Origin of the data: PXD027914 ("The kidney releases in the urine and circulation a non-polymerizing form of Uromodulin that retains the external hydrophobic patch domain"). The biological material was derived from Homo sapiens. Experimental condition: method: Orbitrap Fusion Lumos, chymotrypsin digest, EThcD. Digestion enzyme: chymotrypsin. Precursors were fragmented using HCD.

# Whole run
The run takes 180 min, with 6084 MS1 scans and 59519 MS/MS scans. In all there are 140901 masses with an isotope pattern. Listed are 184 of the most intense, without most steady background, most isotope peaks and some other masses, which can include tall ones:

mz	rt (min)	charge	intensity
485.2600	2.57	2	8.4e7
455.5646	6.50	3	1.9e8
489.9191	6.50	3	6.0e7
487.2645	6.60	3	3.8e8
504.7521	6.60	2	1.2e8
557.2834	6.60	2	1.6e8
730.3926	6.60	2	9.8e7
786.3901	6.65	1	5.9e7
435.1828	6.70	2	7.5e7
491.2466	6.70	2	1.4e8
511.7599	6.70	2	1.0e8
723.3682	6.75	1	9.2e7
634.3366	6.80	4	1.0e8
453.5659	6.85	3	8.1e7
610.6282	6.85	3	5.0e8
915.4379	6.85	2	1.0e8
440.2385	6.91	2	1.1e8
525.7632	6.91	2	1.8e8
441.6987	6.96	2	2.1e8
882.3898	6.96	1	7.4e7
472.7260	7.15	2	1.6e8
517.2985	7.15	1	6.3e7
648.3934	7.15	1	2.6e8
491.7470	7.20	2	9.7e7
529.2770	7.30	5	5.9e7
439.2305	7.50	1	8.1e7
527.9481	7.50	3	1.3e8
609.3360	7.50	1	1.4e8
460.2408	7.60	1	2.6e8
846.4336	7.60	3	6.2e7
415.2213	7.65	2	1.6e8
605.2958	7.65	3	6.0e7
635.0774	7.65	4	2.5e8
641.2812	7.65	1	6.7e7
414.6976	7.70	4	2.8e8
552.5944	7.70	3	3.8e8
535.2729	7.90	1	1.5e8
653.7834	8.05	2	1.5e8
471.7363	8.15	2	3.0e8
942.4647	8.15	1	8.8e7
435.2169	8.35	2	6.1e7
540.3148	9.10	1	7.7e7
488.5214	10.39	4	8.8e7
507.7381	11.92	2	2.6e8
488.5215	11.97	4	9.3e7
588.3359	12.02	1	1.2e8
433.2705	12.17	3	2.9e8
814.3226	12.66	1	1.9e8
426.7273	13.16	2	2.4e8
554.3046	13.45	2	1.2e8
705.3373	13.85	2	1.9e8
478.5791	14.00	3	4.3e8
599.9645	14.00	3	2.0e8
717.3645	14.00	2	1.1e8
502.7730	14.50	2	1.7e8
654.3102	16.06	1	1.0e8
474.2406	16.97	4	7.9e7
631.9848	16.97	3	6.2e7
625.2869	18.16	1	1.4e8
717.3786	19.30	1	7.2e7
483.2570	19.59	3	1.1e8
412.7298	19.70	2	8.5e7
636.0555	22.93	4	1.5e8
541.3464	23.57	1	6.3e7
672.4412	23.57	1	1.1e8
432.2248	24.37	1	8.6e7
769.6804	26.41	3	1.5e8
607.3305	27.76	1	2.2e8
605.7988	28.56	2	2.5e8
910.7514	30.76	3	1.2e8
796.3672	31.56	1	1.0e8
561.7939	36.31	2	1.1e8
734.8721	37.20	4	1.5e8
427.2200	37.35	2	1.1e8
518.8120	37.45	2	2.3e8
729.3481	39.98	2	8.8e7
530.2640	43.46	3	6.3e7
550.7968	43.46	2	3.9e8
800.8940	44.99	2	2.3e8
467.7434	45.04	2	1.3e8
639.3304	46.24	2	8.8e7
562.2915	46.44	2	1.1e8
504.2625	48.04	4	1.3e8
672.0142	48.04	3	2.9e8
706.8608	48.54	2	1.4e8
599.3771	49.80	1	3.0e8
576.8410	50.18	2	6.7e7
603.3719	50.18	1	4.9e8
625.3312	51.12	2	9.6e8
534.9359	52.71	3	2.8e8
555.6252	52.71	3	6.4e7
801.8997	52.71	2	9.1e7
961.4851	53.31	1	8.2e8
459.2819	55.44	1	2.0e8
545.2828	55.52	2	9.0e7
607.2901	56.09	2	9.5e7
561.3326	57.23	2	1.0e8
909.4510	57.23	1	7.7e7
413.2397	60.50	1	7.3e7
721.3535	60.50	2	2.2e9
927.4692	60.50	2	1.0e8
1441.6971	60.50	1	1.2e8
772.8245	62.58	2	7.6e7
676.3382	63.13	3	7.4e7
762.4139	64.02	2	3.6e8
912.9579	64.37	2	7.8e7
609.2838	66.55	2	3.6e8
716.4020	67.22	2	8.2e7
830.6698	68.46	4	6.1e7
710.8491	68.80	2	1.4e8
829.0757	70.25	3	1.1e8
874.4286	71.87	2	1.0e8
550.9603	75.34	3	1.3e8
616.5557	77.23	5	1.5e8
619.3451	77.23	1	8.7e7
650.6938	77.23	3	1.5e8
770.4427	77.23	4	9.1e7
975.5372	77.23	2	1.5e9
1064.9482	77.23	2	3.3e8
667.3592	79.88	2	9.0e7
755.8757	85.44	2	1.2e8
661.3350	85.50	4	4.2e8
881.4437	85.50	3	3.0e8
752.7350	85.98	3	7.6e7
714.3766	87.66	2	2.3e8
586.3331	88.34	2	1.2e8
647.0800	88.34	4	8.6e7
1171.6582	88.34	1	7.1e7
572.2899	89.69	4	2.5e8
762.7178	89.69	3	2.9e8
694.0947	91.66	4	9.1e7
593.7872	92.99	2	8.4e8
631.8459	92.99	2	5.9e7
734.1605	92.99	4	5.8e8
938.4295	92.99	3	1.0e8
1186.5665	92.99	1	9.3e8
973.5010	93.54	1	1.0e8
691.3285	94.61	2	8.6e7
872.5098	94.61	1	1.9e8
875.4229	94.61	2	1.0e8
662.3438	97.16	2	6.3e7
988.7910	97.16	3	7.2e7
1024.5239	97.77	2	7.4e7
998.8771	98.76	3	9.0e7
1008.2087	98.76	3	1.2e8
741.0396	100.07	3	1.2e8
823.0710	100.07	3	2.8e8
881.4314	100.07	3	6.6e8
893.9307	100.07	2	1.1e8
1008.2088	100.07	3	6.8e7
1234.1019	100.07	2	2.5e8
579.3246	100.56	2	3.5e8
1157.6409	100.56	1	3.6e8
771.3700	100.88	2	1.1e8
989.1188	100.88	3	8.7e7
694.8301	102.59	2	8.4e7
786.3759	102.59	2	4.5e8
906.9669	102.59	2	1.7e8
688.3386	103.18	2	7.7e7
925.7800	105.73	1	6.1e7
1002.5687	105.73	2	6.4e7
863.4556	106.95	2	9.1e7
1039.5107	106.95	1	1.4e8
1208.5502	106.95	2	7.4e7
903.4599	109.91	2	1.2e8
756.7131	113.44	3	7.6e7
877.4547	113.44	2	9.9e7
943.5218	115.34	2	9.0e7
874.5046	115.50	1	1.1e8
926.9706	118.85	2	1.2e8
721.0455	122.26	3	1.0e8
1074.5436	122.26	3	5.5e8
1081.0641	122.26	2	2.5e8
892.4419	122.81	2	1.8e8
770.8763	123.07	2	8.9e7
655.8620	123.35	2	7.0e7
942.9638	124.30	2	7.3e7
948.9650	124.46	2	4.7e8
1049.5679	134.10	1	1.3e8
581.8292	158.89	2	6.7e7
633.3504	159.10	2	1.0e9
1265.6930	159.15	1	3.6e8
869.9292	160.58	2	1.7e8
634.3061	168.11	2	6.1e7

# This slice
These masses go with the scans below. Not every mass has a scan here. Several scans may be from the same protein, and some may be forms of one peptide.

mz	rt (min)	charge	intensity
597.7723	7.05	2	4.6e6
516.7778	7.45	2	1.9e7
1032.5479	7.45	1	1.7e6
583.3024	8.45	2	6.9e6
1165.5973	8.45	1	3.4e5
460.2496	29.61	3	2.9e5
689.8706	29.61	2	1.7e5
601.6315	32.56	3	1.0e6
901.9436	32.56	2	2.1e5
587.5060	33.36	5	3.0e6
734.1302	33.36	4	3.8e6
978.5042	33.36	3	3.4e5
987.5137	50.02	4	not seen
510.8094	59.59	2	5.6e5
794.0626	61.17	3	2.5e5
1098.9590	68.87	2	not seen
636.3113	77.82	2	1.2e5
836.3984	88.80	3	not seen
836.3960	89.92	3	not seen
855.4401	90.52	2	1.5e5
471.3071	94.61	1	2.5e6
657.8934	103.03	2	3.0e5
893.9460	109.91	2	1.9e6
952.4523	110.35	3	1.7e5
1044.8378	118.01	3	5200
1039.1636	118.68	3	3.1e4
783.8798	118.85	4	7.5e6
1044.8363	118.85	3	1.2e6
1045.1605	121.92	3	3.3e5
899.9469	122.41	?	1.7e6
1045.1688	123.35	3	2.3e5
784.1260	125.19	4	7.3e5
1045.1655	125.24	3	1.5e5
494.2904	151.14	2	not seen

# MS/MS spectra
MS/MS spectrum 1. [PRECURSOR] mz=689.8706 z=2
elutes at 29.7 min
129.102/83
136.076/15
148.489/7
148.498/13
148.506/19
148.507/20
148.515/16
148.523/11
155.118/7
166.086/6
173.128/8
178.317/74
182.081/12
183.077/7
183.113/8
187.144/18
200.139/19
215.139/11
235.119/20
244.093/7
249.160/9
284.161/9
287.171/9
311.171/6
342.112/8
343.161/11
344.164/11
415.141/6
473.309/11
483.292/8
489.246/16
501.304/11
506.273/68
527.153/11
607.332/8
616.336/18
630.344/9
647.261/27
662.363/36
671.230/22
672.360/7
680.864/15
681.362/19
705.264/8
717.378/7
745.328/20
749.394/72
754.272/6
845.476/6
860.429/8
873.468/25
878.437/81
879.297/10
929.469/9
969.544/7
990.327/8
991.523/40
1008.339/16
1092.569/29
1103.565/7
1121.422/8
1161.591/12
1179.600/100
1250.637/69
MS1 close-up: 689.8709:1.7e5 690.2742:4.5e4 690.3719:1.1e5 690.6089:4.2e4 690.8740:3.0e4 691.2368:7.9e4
Fragment assignments: 166.086 y1 +F | 506.273 y4 +PSR | 662.363 y6 +GV | 749.394 y7 +S | 878.437 y8 +E | 991.523 y9 +L | 1092.569 y10 +T | 1179.600 y11 +S | 1250.637 y12 +A | 200.139 b2 +KA | 287.171 b3 +S | 501.304 b5 +TL | 630.344 b6 +E | 717.378 b7 +S | 873.468 b9 +GV | 607.332 b12^2 +PSR | 489.246 y4-17 | 860.429 y8-18 | 1161.591 y11-18 | 183.113 b2-17 | 483.292 b5-18 | 473.309 a5 | 845.476 a9 | 680.864 prec-18^2 | 681.362 prec-17^2 | 187.144 int TL-28 | 215.139 int TL | 284.161 int VPS
Possible peptides:
* KASTLESGVPSRF, confident

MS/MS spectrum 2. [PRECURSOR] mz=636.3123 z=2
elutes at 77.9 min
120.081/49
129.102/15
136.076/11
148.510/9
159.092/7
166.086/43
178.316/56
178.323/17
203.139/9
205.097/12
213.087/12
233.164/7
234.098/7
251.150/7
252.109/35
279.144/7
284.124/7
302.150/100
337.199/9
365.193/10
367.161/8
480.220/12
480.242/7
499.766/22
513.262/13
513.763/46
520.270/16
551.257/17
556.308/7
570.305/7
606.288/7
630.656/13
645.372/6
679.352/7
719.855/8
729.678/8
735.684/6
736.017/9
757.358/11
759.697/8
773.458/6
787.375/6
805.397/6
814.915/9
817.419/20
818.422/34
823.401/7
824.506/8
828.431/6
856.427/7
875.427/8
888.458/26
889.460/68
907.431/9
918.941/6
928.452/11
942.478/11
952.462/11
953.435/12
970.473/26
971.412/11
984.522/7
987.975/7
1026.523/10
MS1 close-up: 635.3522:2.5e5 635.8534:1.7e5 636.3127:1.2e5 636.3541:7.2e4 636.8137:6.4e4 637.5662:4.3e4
Fragment assignments: 205.097 y1 +W | 302.150 y2 +P | 907.431 y8 | 252.109 b3 +GGH | 365.193 b4 +L | 480.220 b5 +D | 551.257 b6 +A | 679.352 b7 +K | 823.401 b9 +GS | 970.473 b10 +F | 234.098 b3-18 | 805.397 b9-18 | 952.462 b10-18 | 337.199 a4 | 942.478 a10 | 120.081 immonium F | 159.092 immonium W
Possible peptides:
* GGHLDAKGSFPW, confident
From: Haptoglobin-related protein (HPR, P00739) (or a close relative)

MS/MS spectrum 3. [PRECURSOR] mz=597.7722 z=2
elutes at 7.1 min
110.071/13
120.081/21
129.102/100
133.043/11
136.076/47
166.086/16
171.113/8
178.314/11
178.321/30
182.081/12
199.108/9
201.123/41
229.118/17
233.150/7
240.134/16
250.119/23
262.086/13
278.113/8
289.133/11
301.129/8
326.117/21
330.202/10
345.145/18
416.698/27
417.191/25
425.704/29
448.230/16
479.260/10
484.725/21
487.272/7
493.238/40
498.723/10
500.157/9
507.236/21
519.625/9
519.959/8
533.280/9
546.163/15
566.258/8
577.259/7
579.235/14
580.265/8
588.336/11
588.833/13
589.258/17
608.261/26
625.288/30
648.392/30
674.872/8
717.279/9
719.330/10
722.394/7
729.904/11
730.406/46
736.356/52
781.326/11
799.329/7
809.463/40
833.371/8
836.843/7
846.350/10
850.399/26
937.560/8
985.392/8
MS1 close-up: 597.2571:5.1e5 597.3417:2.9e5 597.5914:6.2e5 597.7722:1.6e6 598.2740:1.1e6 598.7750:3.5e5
Fragment assignments: 182.081 y1 +Y | 345.145 y2 +Y | 448.230 b3 +RYQ | 608.261 b4 +C[+57.0215] | 736.356 b5 +K | 850.399 b6 +N | 425.704 b6^2 | 507.236 b7^2 +Y | 719.330 b5-17 | 833.371 b6-17 | 416.698 b6-18^2 | 417.191 b6-17^2 | 498.723 b7-17^2 | 580.265 a4 | 589.258 prec-17^2 | 133.043 immonium C(cam) | 136.076 immonium Y
Possible peptides:
* RYQC[+57.0215]KNYY, fairly confident
From: Haptoglobin-related protein (HPR, P00739) (or a close relative)

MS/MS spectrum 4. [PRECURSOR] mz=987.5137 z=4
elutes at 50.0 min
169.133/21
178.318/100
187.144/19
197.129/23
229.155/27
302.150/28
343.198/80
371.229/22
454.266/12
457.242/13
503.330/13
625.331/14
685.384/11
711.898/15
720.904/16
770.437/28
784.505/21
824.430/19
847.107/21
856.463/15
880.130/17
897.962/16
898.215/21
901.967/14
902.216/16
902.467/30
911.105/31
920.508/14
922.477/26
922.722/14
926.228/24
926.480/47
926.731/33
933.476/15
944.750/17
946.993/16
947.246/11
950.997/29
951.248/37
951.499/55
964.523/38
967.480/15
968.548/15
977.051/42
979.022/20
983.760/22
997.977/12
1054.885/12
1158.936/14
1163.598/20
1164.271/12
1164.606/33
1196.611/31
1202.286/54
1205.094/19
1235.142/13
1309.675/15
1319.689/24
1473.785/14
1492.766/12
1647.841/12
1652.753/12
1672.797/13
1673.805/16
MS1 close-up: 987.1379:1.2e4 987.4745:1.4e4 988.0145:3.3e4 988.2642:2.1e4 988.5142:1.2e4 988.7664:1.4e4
Fragment assignments: 343.198 y3 +PVQ | 457.242 y4 +N | 625.331 y6 +PA | 964.523 y9 +PKN | 1309.675 y12 +C[+57.0215]GK | 997.977 y18^2 | 685.384 b11^2 | 720.904 b12^2 +A | 770.437 b13^2 +V | 856.463 b15^2 +GD | 920.508 b16^2 +K | 977.051 b17^2 +L | 847.107 b22^3 | 1319.689 b23^2 +V | 880.130 b23^3 | 933.476 b24^3 +C[+57.0215] | 1164.271 b31^3 | 1202.286 b32^3 +N | 197.129 b2-18 | 711.898 b12-18^2 | 187.144 a2 | 454.266 int DKLP | 1164.606 b31^3 iso1
Possible peptides:
* TLNDKKQWINKAVGDKLPEC[+57.0215]EAVC[+57.0215]GKPKNPANPVQ, fairly confident
From: Haptoglobin-related protein (HPR, P00739)

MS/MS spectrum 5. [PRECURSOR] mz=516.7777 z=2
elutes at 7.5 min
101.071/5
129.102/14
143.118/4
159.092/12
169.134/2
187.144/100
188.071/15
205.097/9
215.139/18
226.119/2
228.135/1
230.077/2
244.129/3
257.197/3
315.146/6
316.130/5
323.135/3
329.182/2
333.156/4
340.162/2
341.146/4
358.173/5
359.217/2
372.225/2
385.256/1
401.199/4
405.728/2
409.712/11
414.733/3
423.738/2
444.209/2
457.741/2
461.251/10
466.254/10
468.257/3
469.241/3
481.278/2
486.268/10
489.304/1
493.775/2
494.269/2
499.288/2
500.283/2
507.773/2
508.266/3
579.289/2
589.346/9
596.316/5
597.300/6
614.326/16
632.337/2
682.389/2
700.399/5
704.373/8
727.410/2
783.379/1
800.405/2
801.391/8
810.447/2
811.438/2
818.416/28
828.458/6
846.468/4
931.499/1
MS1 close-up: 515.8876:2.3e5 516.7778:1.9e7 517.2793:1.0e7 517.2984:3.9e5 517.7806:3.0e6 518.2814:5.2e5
Fragment assignments: 205.097 y1 +W | 333.156 y2 +Q | 461.251 y3 +K | 589.346 y4 +K | 704.373 y5 +D | 818.416 y6 +N | 409.712 y6^2 | 931.499 y7 +L | 466.254 y7^2 | 215.139 b2 +TL | 329.182 b3 +N | 444.209 b4 +D | 700.399 b6 +KK | 828.458 b7 +Q | 414.733 b7^2 | 315.146 y2-18 | 316.130 y2-17 | 800.405 y6-18 | 801.391 y6-17 | 401.199 y6-17^2 | 457.741 y7-17^2 | 682.389 b6-18 | 810.447 b7-18 | 811.438 b7-17 | 405.728 b7-18^2 | 187.144 a2 | 507.773 prec-18^2 | 508.266 prec-17^2 | 228.135 int LN | 230.077 int ND | 244.129 int DK | 257.197 int KK | 358.173 int NDK | 372.225 int DKK | 385.256 int KKQ | 486.268 int NDKK | 500.283 int DKKQ | 101.071 immonium Q | 159.092 immonium W
Possible peptides:
* TLNDKKQW, confident
From: Haptoglobin-related protein (HPR, P00739) (or a close relative)

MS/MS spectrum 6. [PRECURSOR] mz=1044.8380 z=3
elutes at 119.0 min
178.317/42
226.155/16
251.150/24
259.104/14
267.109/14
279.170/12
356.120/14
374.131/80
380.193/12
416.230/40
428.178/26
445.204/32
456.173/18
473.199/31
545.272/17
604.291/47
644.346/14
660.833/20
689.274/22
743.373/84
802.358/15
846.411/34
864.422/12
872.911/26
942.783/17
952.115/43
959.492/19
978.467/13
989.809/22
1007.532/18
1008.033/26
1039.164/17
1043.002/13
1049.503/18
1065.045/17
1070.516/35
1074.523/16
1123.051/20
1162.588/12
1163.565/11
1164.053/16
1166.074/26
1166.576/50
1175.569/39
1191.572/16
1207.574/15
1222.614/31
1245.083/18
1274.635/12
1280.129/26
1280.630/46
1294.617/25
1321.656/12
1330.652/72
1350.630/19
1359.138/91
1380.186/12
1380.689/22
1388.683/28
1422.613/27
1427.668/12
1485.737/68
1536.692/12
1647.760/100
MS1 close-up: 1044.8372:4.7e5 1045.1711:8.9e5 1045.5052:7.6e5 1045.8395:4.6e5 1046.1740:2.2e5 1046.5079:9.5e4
Fragment assignments: 279.170 y2 +LF | 416.230 y3 +H | 545.272 y4 +E | 644.346 y5 +V | 864.422 y7 +GY | 978.467 y8 +N | 1049.503 y9 +A | 1162.588 y10 +I | 1388.683 y12 +PE | 1485.737 y13 +P | 743.373 y13^2 | 1007.532 y17^2 | 1065.045 y18^2 +D | 1166.074 y20^2 +SD | 1222.614 y21^2 +I | 1280.129 y22^2 +D | 1330.652 y23^2 +T | 1380.186 y24^2 +V | 259.104 b3 +SGN | 374.131 b4 +D | 473.199 b5 +V | 689.274 b7 +TD | 802.358 b8 +I | 1422.613 b13 | 1647.760 b15 +PK | 872.911 b16^2 +P | 1245.083 b23^2 | 1294.617 b24^2 +V | 1359.138 b25^2 +E | 1427.668 b26^2 +H | 846.411 y7-18 | 1321.656 y23-18^2 | 356.120 b4-18 | 456.173 b5-17 | 1350.630 b25-17^2 | 445.204 a5 | 1039.164 prec-17^3 | 226.155 int PK | 251.150 int HL | 267.109 int EH | 380.193 int EHL | 1008.033 y17^2 iso1 | 1166.576 y20^2 iso1 | 1280.630 y22^2 iso1 | 1380.689 y24^2 iso1
Possible peptides:
* SGNDVTDISDDRFPKPPEIANGYVEHLF, confident
From: Haptoglobin-related protein (HPR, P00739)

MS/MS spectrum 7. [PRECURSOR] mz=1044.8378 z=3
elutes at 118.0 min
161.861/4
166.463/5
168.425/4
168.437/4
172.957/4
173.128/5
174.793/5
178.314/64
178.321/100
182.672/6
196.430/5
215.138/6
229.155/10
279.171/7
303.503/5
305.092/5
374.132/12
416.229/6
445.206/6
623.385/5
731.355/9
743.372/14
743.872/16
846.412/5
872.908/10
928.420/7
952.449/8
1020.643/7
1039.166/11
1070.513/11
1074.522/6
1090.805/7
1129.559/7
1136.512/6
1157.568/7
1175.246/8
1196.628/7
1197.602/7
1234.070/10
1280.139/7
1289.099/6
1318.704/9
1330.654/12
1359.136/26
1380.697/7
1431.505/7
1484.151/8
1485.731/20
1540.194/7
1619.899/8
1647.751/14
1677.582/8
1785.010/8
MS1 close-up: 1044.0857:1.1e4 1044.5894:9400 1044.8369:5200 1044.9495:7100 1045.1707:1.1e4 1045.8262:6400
The same precursor as scan 6. Recurring here: scan 6's b16^2, b25^2, y2, y3, y13, y13^2, y22^2 and y23^2.
Fragment assignments: 279.171 y2 +LF | 416.229 y3 +H | 1485.731 y13 | 743.372 y13^2 | 1280.139 y22^2 | 1330.654 y23^2 +T | 374.132 b4 | 1647.751 b15 | 872.908 b16^2 +P | 1359.136 b25^2 | 846.412 y7-18 | 1157.568 y20-17^2 | 1039.166 prec-17^3 | 743.872 y13^2 iso1
Possible peptides:
* SGNDVTDISDDRFPKPPEIANGYVEHLF, fairly confident
From: Haptoglobin-related protein (HPR, P00739)

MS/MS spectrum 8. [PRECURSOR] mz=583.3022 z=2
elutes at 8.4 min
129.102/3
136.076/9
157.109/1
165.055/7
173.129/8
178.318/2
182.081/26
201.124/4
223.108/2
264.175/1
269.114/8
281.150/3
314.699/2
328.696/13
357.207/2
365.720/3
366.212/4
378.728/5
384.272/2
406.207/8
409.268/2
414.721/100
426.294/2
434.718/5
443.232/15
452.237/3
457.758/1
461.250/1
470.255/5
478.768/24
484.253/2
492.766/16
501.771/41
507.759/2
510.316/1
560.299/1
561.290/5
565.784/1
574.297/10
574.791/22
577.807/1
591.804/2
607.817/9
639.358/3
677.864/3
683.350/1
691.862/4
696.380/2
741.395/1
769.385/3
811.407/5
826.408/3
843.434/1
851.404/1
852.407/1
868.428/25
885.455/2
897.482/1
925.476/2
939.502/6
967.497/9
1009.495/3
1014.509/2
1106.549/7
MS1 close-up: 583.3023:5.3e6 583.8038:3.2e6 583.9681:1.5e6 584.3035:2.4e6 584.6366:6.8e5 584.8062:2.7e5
Fragment assignments: 182.081 y1 +Y | 281.150 y2 +V | 1009.495 y9 | 426.294 b3 +RLR | 328.696 b5^2 +TE | 357.207 b6^2 +G | 414.721 b7^2 +D | 885.455 b8 +G | 443.232 b8^2 | 492.766 b9^2 +V | 409.268 b3-17 | 510.316 b4-17 | 639.358 b5-17 | 696.380 b6-17 | 811.407 b7-17 | 406.207 b7-17^2 | 868.428 b8-17 | 434.718 b8-17^2 | 967.497 b9-17 | 484.253 b9-17^2 | 574.297 prec-18^2 | 574.791 prec-17^2 | 136.076 immonium Y
Possible peptides:
* RLRTEGDGVY, confident
From: Haptoglobin-related protein (HPR, P00739)

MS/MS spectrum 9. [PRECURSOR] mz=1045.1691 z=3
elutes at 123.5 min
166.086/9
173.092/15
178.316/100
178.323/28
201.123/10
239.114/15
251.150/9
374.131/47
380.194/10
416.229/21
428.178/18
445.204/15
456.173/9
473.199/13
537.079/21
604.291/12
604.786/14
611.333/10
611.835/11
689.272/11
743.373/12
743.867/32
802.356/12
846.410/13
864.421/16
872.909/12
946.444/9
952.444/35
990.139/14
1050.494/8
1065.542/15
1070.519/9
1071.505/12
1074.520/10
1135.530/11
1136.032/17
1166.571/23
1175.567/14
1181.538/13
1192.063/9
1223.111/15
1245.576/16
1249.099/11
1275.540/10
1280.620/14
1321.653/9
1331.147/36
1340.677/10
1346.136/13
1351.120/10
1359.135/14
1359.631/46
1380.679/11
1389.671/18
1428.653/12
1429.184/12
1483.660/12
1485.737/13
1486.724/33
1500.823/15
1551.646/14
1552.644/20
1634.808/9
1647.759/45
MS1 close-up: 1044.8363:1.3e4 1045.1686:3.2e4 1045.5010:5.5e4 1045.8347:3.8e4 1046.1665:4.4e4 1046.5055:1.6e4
Relative to scan 6, this peptide measures about 0.99 Da heavier. Recurring here: that scan's b4, b5, b7, b8, b15, b16^2, y3 and y7. Moved by the same mass, divided by the ion's charge: that scan's b23^2 to 1245.576, b25^2 to 1359.631, y9 to 1050.494, y12 to 1389.671, y13 to 1486.724.
Fragment assignments: 166.086 y1 +F | 416.229 y3 +HL | 864.421 y7 | 1050.494 y9 +AN[+0.9840] | 1389.671 y12 +PEI | 1486.724 y13 +P | 743.867 y13^2 | 1065.542 y18^2 | 1166.571 y20^2 +SD | 1223.111 y21^2 +I | 1280.620 y22^2 +D | 1331.147 y23^2 +T | 1380.679 y24^2 +V | 374.131 b4 | 473.199 b5 +V | 689.272 b7 +TD | 802.356 b8 +I | 1275.540 b12 | 1647.759 b15 +FPK | 872.909 b16^2 +P | 1135.530 b21^2 | 1245.576 b23^2 +GY | 1359.631 b25^2 +VE | 846.410 y7-18 | 1429.184 y25-18^2 | 456.173 b5-17 | 1351.120 b25-17^2 | 445.204 a5 | 201.123 int VT | 251.150 int HL | 380.194 int EHL | 1136.032 b21^2 iso1
Possible peptides:
* SGNDVTDISDDRFPKPPEIAN[+0.9840]GYVEHLF, confident
From: Haptoglobin-related protein (HPR, P00739)

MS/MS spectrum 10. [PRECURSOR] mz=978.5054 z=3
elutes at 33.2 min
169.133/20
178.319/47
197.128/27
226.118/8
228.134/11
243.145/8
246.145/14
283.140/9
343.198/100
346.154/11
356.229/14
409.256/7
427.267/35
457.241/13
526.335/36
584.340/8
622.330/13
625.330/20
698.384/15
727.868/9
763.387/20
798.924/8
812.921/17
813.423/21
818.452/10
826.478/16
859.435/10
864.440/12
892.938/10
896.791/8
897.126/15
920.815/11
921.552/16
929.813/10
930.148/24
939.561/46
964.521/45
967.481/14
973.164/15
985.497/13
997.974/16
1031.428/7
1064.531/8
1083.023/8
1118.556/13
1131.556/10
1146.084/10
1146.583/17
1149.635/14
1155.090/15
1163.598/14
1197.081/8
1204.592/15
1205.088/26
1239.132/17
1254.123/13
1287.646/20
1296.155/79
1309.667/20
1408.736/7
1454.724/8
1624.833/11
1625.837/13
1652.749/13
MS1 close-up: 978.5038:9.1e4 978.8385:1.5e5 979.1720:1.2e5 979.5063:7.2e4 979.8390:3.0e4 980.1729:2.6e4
Against scan 4, the neutral mass is about 1013.53 Da lighter. The peaks in common include scan 4's y3, y4, y6, y9, y12 and y18^2. Shifted by that mass, divided by the ion's charge: scan 4's b23^2 to 812.921 (b15^2 here).
Fragment assignments: 246.145 y2 +VQ | 343.198 y3 +P | 457.241 y4 +N | 625.330 y6 +PA | 964.521 y9 +PKN | 1149.635 y11 +GK | 1309.667 y12 +C[+57.0215] | 1408.736 y13 +V | 997.974 y18^2 | 1118.556 y20^2 +KL | 1204.592 y22^2 +GD | 1254.123 y23^2 +V | 228.134 b2 +IN | 356.229 b3 +K | 427.267 b4 +A | 526.335 b5 +V | 698.384 b7 +GD | 826.478 b8 +K | 939.561 b9 +L | 1454.724 b13 | 727.868 b13^2 | 763.387 b14^2 +A | 1624.833 b15 +V | 812.921 b15^2 | 892.938 b16^2 +C[+57.0215] | 985.497 b18^2 +GK | 1155.090 b21^2 +PKN | 1239.132 b23^2 +PA | 1296.155 b24^2 +N | 409.256 b4-18 | 921.552 b9-18 | 1146.084 b21-18^2 | 1146.583 b21-17^2 | 1287.646 b24-17^2 | 169.133 int PV-28 | 197.128 int PV | 243.145 int NK | 283.140 int NPA | 346.154 int C[+57.0215]GK | 622.330 int PKNPAN | 813.423 b15^2 iso1 | 1205.088 y22^2 iso1 | 1625.837 b15 iso1
Possible peptides:
* INKAVGDKLPEC[+57.0215]EAVC[+57.0215]GKPKNPANPVQ, confident
From: Haptoglobin-related protein (HPR, P00739) (or a close relative)

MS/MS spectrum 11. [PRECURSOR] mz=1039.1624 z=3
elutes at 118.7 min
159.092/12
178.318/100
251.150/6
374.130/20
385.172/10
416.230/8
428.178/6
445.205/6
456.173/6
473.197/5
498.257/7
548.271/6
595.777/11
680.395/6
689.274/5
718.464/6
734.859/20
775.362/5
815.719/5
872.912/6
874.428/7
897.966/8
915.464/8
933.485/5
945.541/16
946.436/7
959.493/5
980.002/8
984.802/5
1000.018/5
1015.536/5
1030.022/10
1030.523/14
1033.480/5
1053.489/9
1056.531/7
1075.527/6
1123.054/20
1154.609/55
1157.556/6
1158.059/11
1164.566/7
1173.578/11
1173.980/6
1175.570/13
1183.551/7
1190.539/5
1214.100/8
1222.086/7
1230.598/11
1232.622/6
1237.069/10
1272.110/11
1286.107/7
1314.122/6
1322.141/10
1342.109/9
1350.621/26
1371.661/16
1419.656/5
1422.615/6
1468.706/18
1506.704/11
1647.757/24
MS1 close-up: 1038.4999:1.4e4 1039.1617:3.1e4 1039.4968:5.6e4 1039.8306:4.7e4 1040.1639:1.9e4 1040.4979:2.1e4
Fragment assignments: 416.230 y3 +HLF | 1371.661 y12 | 1468.706 y13 +P | 734.859 y13^2 | 1056.531 y18^2 | 1157.556 y20^2 +SD | 1214.100 y21^2 +I | 1322.141 y23^2 +TD | 374.130 b4 | 473.197 b5 +V | 689.274 b7 +TD | 1422.615 b13 | 1647.757 b15 +PK | 872.912 b16^2 +P | 1286.107 b24^2 | 1350.621 b25^2 +E | 456.173 b5-17 | 1342.109 b25-17^2 | 445.205 a5 | 1033.480 prec-17^3 | 1158.059 y20^2 iso1
Possible peptides:
* SGNDVTDISDDRFPKPPEIAN[-17.0265]GYVEHLF, doubtful
From: Haptoglobin-related protein (HPR, P00739), if the peptide is right

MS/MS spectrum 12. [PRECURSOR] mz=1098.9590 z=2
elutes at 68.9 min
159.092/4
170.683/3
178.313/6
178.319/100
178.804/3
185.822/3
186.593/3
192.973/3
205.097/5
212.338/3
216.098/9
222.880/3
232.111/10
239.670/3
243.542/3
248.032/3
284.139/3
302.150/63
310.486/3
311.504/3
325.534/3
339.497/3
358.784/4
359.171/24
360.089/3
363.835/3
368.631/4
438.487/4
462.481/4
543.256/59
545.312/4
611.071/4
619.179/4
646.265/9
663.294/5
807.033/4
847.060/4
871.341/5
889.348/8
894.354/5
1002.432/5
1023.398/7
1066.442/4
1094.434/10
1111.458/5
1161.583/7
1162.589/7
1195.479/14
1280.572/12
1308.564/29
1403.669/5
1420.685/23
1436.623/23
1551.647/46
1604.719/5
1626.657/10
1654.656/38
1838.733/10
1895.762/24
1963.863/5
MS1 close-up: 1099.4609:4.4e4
Fragment assignments: 205.097 y1 +W | 302.150 y2 +P | 359.171 y3 +G | 1838.733 b16 | 1895.762 b17 +G | 284.139 y2-18 | 159.092 immonium W
Possible peptides:
* NDGLTMNYC[+57.0215]RNPDADTGPW, fairly confident
From: Apolipoprotein(a) (LPA, P08519)

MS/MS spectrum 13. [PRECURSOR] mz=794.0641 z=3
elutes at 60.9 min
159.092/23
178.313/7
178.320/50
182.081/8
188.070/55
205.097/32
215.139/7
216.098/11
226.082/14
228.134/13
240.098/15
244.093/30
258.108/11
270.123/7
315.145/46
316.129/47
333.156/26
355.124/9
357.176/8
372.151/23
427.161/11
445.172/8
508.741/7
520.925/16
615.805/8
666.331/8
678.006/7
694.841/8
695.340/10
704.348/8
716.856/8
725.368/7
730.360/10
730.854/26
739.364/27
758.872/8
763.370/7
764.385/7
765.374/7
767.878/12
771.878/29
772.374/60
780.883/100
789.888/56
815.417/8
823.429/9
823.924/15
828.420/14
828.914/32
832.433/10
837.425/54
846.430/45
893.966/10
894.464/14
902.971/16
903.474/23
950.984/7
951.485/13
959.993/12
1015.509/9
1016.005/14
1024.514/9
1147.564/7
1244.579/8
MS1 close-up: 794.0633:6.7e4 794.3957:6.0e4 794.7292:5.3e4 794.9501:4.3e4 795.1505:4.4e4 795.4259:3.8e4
Fragment assignments: 205.097 y1 +W | 333.156 y2 +Q | 1147.564 b10 | 739.364 b14^2 | 789.888 b15^2 +T | 846.430 b16^2 +L | 902.971 b17^2 +I | 959.993 b18^2 +N | 1024.514 b19^2 +E | 315.145 y2-18 | 316.129 y2-17 | 445.172 y3-17 | 764.385 b7-18 | 765.374 b7-17 | 508.741 b9-18^2 | 615.805 b11-18^2 | 666.331 b12-18^2 | 694.841 b13-18^2 | 730.360 b14-18^2 | 730.854 b14-17^2 | 780.883 b15-18^2 | 837.425 b16-18^2 | 893.966 b17-18^2 | 894.464 b17-17^2 | 950.984 b18-18^2 | 951.485 b18-17^2 | 1015.509 b19-18^2 | 1016.005 b19-17^2 | 215.139 int LT | 216.098 int NE-28 | 226.082 int NE-18 | 228.134 int IN | 240.098 int EQ-18 | 244.093 int NE | 258.108 int EQ | 357.176 int INE | 372.151 int NEQ | 159.092 immonium W | 695.340 b13-18^2 iso1 | 903.474 b17^2 iso1
Possible peptides:
* QAKMVSHHN[+0.9840]LTTGATLINEQW, leaning
From: Haptoglobin-related protein (HPR, P00739) (or a close relative), if the peptide is right

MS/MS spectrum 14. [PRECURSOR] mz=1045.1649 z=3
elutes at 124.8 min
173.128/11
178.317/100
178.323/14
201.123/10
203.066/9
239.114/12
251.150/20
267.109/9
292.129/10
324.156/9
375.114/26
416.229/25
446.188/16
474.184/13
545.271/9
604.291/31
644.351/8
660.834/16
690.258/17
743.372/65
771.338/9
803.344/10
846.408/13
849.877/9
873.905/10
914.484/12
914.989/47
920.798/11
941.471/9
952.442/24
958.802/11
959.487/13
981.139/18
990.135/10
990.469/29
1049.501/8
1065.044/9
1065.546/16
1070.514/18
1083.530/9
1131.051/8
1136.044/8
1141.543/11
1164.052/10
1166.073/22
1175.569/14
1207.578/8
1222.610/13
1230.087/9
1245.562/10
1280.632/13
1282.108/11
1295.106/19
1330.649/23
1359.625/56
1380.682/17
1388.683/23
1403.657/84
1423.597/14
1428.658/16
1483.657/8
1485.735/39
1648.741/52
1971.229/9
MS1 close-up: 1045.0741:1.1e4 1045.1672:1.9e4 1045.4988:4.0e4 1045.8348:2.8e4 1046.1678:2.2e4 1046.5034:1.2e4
Against scan 6, the neutral mass is about 0.98 Da heavier. The peaks in common include scan 6's y9, y12, y13, y13^2, y18^2, y20^2, y21^2 and y23^2. Shifted by that mass: that scan's b4 to 375.114, b5 to 474.184, b7 to 690.258, b8 to 803.344, b13 to 1423.597.
Fragment assignments: 416.229 y3 +HLF | 545.271 y4 +E | 1049.501 y9 | 1388.683 y12 +PEI | 1485.735 y13 +P | 743.372 y13^2 | 1065.044 y18^2 | 1166.073 y20^2 +SD | 1222.610 y21^2 +I | 1330.649 y23^2 +TD | 958.802 y25^3 +DV | 375.114 b4 | 474.184 b5 +V | 690.258 b7 +TD | 803.344 b8 +I | 1423.597 b13 | 1648.741 b15 +PK | 1164.052 b22^2 | 1295.106 b24^2 +YV | 1359.625 b25^2 +E | 846.408 y7-18 | 446.188 a5 | 324.156 int PPE | 1065.546 y18^2 iso1
Possible peptides:
* SGN[+0.9840]DVTDISDDRFPKPPEIANGYVEHLF, fairly confident
From: Haptoglobin-related protein (HPR, P00739)

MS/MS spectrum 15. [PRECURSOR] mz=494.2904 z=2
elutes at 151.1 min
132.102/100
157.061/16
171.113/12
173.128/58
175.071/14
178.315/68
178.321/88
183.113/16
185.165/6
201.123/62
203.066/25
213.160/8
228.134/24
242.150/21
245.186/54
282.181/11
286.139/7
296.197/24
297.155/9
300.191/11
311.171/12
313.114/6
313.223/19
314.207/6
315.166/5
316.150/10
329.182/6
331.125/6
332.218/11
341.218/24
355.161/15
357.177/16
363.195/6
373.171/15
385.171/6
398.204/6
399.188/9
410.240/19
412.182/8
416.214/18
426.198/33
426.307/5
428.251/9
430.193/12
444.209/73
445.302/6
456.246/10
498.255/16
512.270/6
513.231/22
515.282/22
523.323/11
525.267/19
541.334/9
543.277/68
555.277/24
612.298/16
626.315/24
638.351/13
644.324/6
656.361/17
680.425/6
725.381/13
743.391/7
Fragment assignments: 132.102 y1 +L | 245.186 y2 +L | 332.218 y3 +S | 445.302 y4 +I | 203.066 b2 +SD | 316.150 b3 +L | 373.171 b4 +G | 444.209 b5 +A | 543.277 b6 +V | 656.361 b7 +I | 743.391 b8 +S | 314.207 y3-18 | 355.161 b4-18 | 426.198 b5-18 | 525.267 b6-18 | 638.351 b7-18 | 725.381 b8-18 | 175.071 a2 | 416.214 a5 | 515.282 a6 | 228.134 int GAV | 242.150 int LGA | 282.181 int VIS-18 | 286.139 int DLG | 300.191 int VIS | 341.218 int LGAV | 357.177 int DLGA
Possible peptides:
* SDLGAVISLL, confident
From: Haptoglobin-related protein (HPR, P00739)

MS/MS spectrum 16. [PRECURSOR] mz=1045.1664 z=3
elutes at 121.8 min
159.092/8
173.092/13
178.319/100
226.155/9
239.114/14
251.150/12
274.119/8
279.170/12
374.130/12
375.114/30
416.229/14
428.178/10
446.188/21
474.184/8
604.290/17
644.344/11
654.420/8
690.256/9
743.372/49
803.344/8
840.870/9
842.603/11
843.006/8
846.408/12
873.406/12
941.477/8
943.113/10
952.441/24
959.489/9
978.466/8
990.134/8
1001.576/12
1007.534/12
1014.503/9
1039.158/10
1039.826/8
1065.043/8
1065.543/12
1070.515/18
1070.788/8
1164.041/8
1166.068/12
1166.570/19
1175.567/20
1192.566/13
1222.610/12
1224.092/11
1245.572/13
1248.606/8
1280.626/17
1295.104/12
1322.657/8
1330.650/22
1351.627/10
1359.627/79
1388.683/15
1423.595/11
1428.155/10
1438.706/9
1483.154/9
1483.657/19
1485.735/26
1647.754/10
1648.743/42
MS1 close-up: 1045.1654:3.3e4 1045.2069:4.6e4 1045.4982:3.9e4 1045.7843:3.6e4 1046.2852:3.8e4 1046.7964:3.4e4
The same precursor as scan 14, but 3 min earlier. The peaks in common include scan 14's y3, y12, y13, y13^2, y18^2, y20^2, y21^2 and y23^2.
Fragment assignments: 279.170 y2 +LF | 416.229 y3 +H | 644.344 y5 +VE | 978.466 y8 +NGY | 1388.683 y12 | 1485.735 y13 +P | 743.372 y13^2 | 1007.534 y17^2 | 1065.043 y18^2 +D | 1166.068 y20^2 +SD | 1222.610 y21^2 +I | 1330.650 y23^2 +TD | 375.114 b4 | 474.184 b5 +V | 690.256 b7 +TD | 803.344 b8 +I | 1423.595 b13 | 1648.743 b15 +PK | 873.406 b16^2 +P | 1164.041 b22^2 | 1245.572 b23^2 +Y | 1295.104 b24^2 +V | 1359.627 b25^2 +E | 1428.155 b26^2 +H | 846.408 y7-18 | 446.188 a5 | 1039.158 prec-18^3 | 226.155 int PK | 251.150 int HL | 1065.543 y18^2 iso1 | 1166.570 y20^2 iso1
Possible peptides:
* SGN[+0.9840]DVTDISDDRFPKPPEIANGYVEHLF, fairly confident
From: Haptoglobin-related protein (HPR, P00739)

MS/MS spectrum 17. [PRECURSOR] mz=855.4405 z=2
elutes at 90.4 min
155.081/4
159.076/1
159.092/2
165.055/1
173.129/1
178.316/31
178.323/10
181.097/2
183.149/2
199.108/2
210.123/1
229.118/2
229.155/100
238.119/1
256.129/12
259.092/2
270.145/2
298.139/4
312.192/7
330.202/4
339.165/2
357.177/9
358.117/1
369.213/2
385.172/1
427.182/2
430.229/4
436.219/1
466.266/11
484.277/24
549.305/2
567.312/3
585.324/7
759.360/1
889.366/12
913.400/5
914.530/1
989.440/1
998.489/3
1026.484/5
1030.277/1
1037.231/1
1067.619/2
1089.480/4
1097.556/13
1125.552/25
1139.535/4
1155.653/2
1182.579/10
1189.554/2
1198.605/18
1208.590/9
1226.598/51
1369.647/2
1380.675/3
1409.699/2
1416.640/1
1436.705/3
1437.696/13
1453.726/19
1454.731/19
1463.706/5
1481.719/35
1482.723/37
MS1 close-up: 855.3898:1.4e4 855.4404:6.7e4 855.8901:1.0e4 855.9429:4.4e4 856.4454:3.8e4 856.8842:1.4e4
Fragment assignments: 229.155 y2 +PL | 484.277 y5 +PTG | 585.324 y6 +T | 1067.619 y11 | 298.139 b3 +[-17.0265]-QSV | 427.182 b4 +E | 913.400 b9 | 1026.484 b10 +L | 1125.552 b11 +V | 1226.598 b12 +T | 1481.719 b15 +PTG | 369.213 y4-18 | 466.266 y5-18 | 567.312 y6-18 | 1208.590 b12-18 | 1463.706 b15-18 | 270.145 a3 | 998.489 a10 | 1097.556 a11 | 1198.605 a12 | 1453.726 a15 | 155.081 int GP | 159.076 int TG | 181.097 int TP-18 | 199.108 int TP | 229.118 int VE | 238.119 int PTG-18 | 256.129 int PTG | 259.092 int EE | 357.177 int TPTG | 1454.731 a15 iso1 | 1482.723 b15 iso1
Possible peptides:
* [-17.0265]-QSVEESGGRLVTPTGPL, leaning

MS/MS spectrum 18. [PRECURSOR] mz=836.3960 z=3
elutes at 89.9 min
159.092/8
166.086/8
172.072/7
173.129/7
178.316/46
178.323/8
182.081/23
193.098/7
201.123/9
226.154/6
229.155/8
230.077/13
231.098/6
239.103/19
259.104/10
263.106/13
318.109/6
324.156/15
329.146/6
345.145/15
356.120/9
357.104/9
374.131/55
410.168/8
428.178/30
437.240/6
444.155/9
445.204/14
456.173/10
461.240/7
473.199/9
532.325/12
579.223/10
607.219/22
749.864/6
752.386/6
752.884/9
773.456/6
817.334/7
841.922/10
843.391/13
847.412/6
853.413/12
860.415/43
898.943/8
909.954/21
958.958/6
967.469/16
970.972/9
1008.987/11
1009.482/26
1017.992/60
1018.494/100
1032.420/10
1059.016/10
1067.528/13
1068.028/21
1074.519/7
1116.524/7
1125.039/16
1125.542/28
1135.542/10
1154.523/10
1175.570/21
Against scan 7, this peptide measures about 625.33 Da lighter. Recurring here: scan 7's b4. Moved by the same mass, divided by the ion's charge: that scan's y13 to 860.415 (y8 here), y22^2 to 967.469 (y17^2 here), y23^2 to 1017.992 (y18^2 here).
Fragment assignments: 182.081 y1 +Y | 239.103 y2 +G | 860.415 y8 | 752.386 y13^2 | 853.413 y15^2 +SD | 909.954 y16^2 +I | 967.469 y17^2 +D | 1017.992 y18^2 +T | 1067.528 y19^2 +V | 1125.039 y20^2 +D | 259.104 b3 +SGN | 374.131 b4 +D | 473.199 b5 +V | 843.391 y8-17 | 958.958 y17-17^2 | 1008.987 y18-18^2 | 1009.482 y18-17^2 | 1059.016 y19-17^2 | 1116.524 y20-17^2 | 356.120 b4-18 | 357.104 b4-17 | 456.173 b5-17 | 445.204 a5 | 172.072 int GN | 173.129 int VT-28 | 201.123 int VT | 226.154 int PK | 230.077 int ND | 324.156 int PPE | 329.146 int NDV | 437.240 int PPEI | 752.884 y13^2 iso1 | 1018.494 y18^2 iso1 | 1068.028 y19^2 iso1 | 1125.542 y20^2 iso1
Possible peptides:
* SGNDVTDISDDRFPKPPEIANGY, fairly confident
From: Haptoglobin-related protein (HPR, P00739)

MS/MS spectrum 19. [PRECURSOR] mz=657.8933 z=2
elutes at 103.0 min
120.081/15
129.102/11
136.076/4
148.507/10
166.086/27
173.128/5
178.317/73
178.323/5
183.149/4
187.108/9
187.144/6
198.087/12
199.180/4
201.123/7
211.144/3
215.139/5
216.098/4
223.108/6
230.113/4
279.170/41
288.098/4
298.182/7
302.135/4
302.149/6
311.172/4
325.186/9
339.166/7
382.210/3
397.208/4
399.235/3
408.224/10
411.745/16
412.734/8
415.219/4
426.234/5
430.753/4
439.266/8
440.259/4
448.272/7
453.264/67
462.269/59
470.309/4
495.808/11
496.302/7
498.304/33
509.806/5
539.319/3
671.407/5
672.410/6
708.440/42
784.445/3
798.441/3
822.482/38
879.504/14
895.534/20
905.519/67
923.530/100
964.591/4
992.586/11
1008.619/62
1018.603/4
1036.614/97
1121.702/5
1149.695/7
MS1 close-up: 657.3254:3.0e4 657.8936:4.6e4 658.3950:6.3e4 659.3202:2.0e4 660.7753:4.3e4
Fragment assignments: 166.086 y1 +F | 279.170 y2 +I | 399.235 b3 +IRE | 498.304 b4 +V | 298.182 b5^2 +P | 708.440 b6 +L | 822.482 b7 +N | 411.745 b7^2 | 923.530 b8 +T | 462.269 b8^2 | 1036.614 b9 +I | 1149.695 b10 +I | 382.210 b3-17 | 905.519 b8-18 | 453.264 b8-18^2 | 1018.603 b9-18 | 509.806 b9-18^2 | 470.309 a4 | 895.534 a8 | 1008.619 a9 | 1121.702 a10 | 183.149 int PL-28 | 187.144 int TI-28 | 198.087 int NT-18 | 211.144 int PL | 215.139 int TI | 216.098 int NT | 325.186 int PLN | 426.234 int PLNT | 539.319 int PLNTI | 120.081 immonium F
Possible peptides:
* IREVPLNTIIF, confident
From: Antithrombin-III (SERPINC1, P01008)

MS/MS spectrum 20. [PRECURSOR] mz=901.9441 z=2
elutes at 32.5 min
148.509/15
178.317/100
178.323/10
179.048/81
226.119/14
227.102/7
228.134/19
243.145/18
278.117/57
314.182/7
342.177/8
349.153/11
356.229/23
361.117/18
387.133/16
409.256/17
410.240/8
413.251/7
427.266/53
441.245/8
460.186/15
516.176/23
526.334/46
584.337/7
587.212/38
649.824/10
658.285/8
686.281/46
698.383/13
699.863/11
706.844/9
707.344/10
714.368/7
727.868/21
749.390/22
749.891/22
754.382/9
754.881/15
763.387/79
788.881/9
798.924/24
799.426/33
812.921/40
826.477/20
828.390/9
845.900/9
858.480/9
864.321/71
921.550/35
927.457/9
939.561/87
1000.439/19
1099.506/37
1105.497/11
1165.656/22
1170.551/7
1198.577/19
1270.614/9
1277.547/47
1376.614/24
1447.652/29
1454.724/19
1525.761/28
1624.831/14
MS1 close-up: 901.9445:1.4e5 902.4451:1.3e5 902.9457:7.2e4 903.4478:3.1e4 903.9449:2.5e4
Against scan 10, this peptide measures about 1130.62 Da lighter. The peaks in common include scan 10's b7, b8, b9, b13, b13^2, b14^2, b15 and b15^2. Moved by the same mass: that scan's y12 to 179.048 (y1 here), y13 to 278.117 (y2 here).
Fragment assignments: 179.048 y1 +C[+57.0215] | 278.117 y2 +V | 349.153 y3 +A | 864.321 y7 | 1105.497 y9 +KL | 1277.547 y11 +GD | 1376.614 y12 +V | 1447.652 y13 +A | 228.134 b2 +IN | 356.229 b3 +K | 427.266 b4 +A | 526.334 b5 +V | 698.383 b7 +GD | 826.477 b8 +K | 939.561 b9 +L | 1165.656 b11 +PE | 1454.724 b13 +C[+57.0215]E | 727.868 b13^2 | 1525.761 b14 +A | 763.387 b14^2 | 1624.831 b15 +V | 812.921 b15^2 | 460.186 y4-18 | 409.256 b4-18 | 410.240 b4-17 | 921.550 b9-18 | 754.382 b14-18^2 | 227.102 int PE | 243.145 int NK | 314.182 int NKA | 361.117 int C[+57.0215]EA | 387.133 int PEC[+57.0215] | 413.251 int NKAV | 516.176 int PEC[+57.0215]E | 587.212 int PEC[+57.0215]EA | 686.281 int PEC[+57.0215]EAV | 754.881 b14-18^2 iso1
Possible peptides:
* INKAVGDKLPEC[+57.0215]EAVC[+57.0215], confident
From: Haptoglobin-related protein (HPR, P00739) (or a close relative)

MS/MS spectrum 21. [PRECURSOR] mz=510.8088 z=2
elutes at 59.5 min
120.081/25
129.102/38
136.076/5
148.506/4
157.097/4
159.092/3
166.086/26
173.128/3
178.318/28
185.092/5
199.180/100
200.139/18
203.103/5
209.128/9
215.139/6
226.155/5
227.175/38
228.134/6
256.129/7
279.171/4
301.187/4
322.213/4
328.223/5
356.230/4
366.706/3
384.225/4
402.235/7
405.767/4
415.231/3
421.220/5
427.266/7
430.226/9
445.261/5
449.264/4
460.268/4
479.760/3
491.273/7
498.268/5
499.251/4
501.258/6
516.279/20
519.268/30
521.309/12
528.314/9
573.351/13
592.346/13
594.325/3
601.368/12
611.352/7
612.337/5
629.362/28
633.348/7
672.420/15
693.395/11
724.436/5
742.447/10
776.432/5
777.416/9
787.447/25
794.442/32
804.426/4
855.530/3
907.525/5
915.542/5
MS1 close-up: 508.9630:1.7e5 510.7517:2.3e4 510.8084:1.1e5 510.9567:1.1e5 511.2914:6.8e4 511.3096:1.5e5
Fragment assignments: 166.086 y1 +F | 279.171 y2 +L | 521.309 y4 +KN | 592.346 y5 +A | 693.395 y6 +T | 794.442 y7 +T | 907.525 y8 +L | 227.175 b2 +LL | 328.223 b3 +T | 742.447 b7 | 855.530 b8 +L | 776.432 y7-18 | 777.416 y7-17 | 445.261 y8-18^2 | 724.436 b7-18 | 199.180 a2 | 185.092 int TT-18 | 200.139 int AK | 203.103 int TT | 215.139 int LT | 228.134 int NL | 301.187 int TAK | 356.230 int KNL | 402.235 int TTAK | 415.231 int TAKN | 427.266 int AKNL | 120.081 immonium F
Possible peptides:
* LLTTAKNLF, confident
From: Haptoglobin-related protein (HPR, P00739) (or a close relative)

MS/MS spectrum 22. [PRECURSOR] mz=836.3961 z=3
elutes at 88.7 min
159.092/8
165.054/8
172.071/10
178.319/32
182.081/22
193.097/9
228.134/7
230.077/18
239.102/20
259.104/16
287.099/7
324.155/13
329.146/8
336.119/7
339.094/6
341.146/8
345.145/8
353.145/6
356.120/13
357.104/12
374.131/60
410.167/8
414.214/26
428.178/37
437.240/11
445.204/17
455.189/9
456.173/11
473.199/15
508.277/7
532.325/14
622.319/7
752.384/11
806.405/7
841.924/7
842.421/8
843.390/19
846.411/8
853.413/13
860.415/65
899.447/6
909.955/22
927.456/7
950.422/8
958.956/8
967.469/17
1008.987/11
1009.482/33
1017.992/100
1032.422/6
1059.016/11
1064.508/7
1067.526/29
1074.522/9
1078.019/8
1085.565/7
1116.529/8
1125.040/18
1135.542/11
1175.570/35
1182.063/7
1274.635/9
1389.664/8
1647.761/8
The same precursor as scan 18. Recurring here: that scan's y8, y13^2, y15^2, y16^2, y17^2, y18^2, y19^2 and y20^2.
Fragment assignments: 182.081 y1 +Y | 239.102 y2 +G | 353.145 y3 +N | 860.415 y8 | 1085.565 y10 +PK | 752.384 y13^2 +DRF | 853.413 y15^2 +SD | 909.955 y16^2 +I | 967.469 y17^2 +D | 1017.992 y18^2 +T | 1067.526 y19^2 +V | 1125.040 y20^2 +D | 1182.063 y21^2 +N | 259.104 b3 +SGN | 374.131 b4 +D | 473.199 b5 +V | 1647.761 b15 | 1078.019 b20^2 | 336.119 y3-17 | 843.390 y8-17 | 958.956 y17-17^2 | 1008.987 y18-18^2 | 1009.482 y18-17^2 | 1059.016 y19-17^2 | 1116.529 y20-17^2 | 356.120 b4-18 | 357.104 b4-17 | 455.189 b5-18 | 456.173 b5-17 | 445.204 a5 | 172.071 int GN | 230.077 int ND | 287.099 int GND | 324.155 int PPE | 329.146 int NDV | 437.240 int PPEI | 508.277 int PPEIA | 622.319 int PPEIAN
Possible peptides:
* SGNDVTDISDDRFPKPPEIANGY, confident
From: Haptoglobin-related protein (HPR, P00739)

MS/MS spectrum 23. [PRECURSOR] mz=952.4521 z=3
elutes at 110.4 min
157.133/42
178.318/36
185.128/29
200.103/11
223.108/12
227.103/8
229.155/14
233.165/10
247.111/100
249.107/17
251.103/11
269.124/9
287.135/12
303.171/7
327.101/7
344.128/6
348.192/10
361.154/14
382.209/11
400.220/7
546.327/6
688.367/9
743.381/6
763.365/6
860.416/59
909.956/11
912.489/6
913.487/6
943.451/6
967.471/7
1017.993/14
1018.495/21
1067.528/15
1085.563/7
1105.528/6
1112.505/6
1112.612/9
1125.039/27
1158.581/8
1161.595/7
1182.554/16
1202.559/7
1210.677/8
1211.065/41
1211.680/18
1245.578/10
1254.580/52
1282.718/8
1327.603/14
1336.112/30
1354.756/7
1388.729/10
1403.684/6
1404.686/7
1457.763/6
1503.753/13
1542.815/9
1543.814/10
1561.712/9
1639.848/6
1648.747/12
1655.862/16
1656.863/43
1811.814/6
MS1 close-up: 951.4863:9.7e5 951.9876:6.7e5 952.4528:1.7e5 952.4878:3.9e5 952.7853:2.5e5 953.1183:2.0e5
Compared with scan 22, this peptide measures about 348.17 Da heavier. Shared peaks include scan 22's y8, y10, y16^2, y17^2, y18^2, y19^2 and y20^2.
Fragment assignments: 763.365 y7 | 860.416 y8 +P | 1085.563 y10 +PK | 1388.729 y12 +RF | 1503.753 y13 +D | 909.956 y16^2 +ISD | 967.471 y17^2 +D | 1017.993 y18^2 +T | 1067.528 y19^2 +V | 1125.039 y20^2 +D | 1182.554 y21^2 +N[+0.9840] | 1211.065 y22^2 +G | 1254.580 y23^2 +S | 1336.112 y24^2 +Y | 185.128 b2 +AL | 348.192 b3 +Y | 743.381 y13-18^2 | 1202.559 y22-17^2 | 1245.578 y23-18^2 | 1327.603 y24-17^2 | 157.133 a2 | 223.108 int YS-28 | 227.103 int PE | 251.103 int YS | 1018.495 y18^2 iso1
Possible peptides:
* ALYSGN[+0.9840]DVTDISDDRFPKPPEIANGY, confident
From: Haptoglobin-related protein (HPR, P00739)

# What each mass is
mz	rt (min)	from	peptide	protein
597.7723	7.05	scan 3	RYQC[+57.0215]KNYY	HPR (or a close relative)
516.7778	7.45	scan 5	TLNDKKQW	HPR (or a close relative)
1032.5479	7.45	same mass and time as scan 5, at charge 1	TLNDKKQW	HPR (or a close relative)
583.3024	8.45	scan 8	RLRTEGDGVY	HPR
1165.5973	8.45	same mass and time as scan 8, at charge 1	RLRTEGDGVY	HPR
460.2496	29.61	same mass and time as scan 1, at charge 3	KASTLESGVPSRF	-
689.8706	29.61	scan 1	KASTLESGVPSRF	-
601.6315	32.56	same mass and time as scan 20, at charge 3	INKAVGDKLPEC[+57.0215]EAVC[+57.0215]	HPR (or a close relative)
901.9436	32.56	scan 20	INKAVGDKLPEC[+57.0215]EAVC[+57.0215]	HPR (or a close relative)
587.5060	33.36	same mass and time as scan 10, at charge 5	INKAVGDKLPEC[+57.0215]EAVC[+57.0215]GKPKNPANPVQ	HPR (or a close relative)
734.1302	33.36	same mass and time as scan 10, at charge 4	INKAVGDKLPEC[+57.0215]EAVC[+57.0215]GKPKNPANPVQ	HPR (or a close relative)
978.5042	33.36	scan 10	INKAVGDKLPEC[+57.0215]EAVC[+57.0215]GKPKNPANPVQ	HPR (or a close relative)
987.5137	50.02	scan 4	TLNDKKQWINKAVGDKLPEC[+57.0215]EAVC[+57.0215]GKPKNPANPVQ	HPR
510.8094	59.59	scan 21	LLTTAKNLF	HPR (or a close relative)
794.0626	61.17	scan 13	QAKMVSHHN[+0.9840]LTTGATLINEQW (uncertain)	HPR (or a close relative), if the peptide is right
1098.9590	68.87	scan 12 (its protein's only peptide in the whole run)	NDGLTMNYC[+57.0215]RNPDADTGPW	LPA (rests on one peptide)
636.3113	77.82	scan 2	GGHLDAKGSFPW	HPR (or a close relative)
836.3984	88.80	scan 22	SGNDVTDISDDRFPKPPEIANGY	HPR
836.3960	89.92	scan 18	SGNDVTDISDDRFPKPPEIANGY	HPR
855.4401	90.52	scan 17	[-17.0265]-QSVEESGGRLVTPTGPL (uncertain)	-
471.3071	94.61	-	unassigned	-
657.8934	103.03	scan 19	IREVPLNTIIF	SERPINC1
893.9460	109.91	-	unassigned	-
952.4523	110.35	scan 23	ALYSGN[+0.9840]DVTDISDDRFPKPPEIANGY	HPR
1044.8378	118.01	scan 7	SGNDVTDISDDRFPKPPEIANGYVEHLF	HPR
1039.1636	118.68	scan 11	SGNDVTDISDDRFPKPPEIAN[-17.0265]GYVEHLF (only a guess)	HPR, if the peptide is right
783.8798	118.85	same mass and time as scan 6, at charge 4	SGNDVTDISDDRFPKPPEIANGYVEHLF	HPR
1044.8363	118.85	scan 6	SGNDVTDISDDRFPKPPEIANGYVEHLF	HPR
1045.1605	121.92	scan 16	SGN[+0.9840]DVTDISDDRFPKPPEIANGYVEHLF	HPR
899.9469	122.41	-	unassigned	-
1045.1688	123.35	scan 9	SGNDVTDISDDRFPKPPEIAN[+0.9840]GYVEHLF	HPR
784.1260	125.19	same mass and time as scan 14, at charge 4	SGN[+0.9840]DVTDISDDRFPKPPEIANGYVEHLF	HPR
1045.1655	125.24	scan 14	SGN[+0.9840]DVTDISDDRFPKPPEIANGYVEHLF	HPR
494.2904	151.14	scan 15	SDLGAVISLL	HPR

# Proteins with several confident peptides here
- Scans 2, 3, 4, 5, 6, 7, 8, 9, 10, 14, 15, 16, 18, 20, 21, 22 and 23: 12 peptides of Haptoglobin-related protein (HPR, P00739). These scans cover residues 2-11, 19-102, 106-117 and 139-147 of its 348 residues. 6 of the peptides could also come from a close relative. Scans 11 and 13 may belong here too.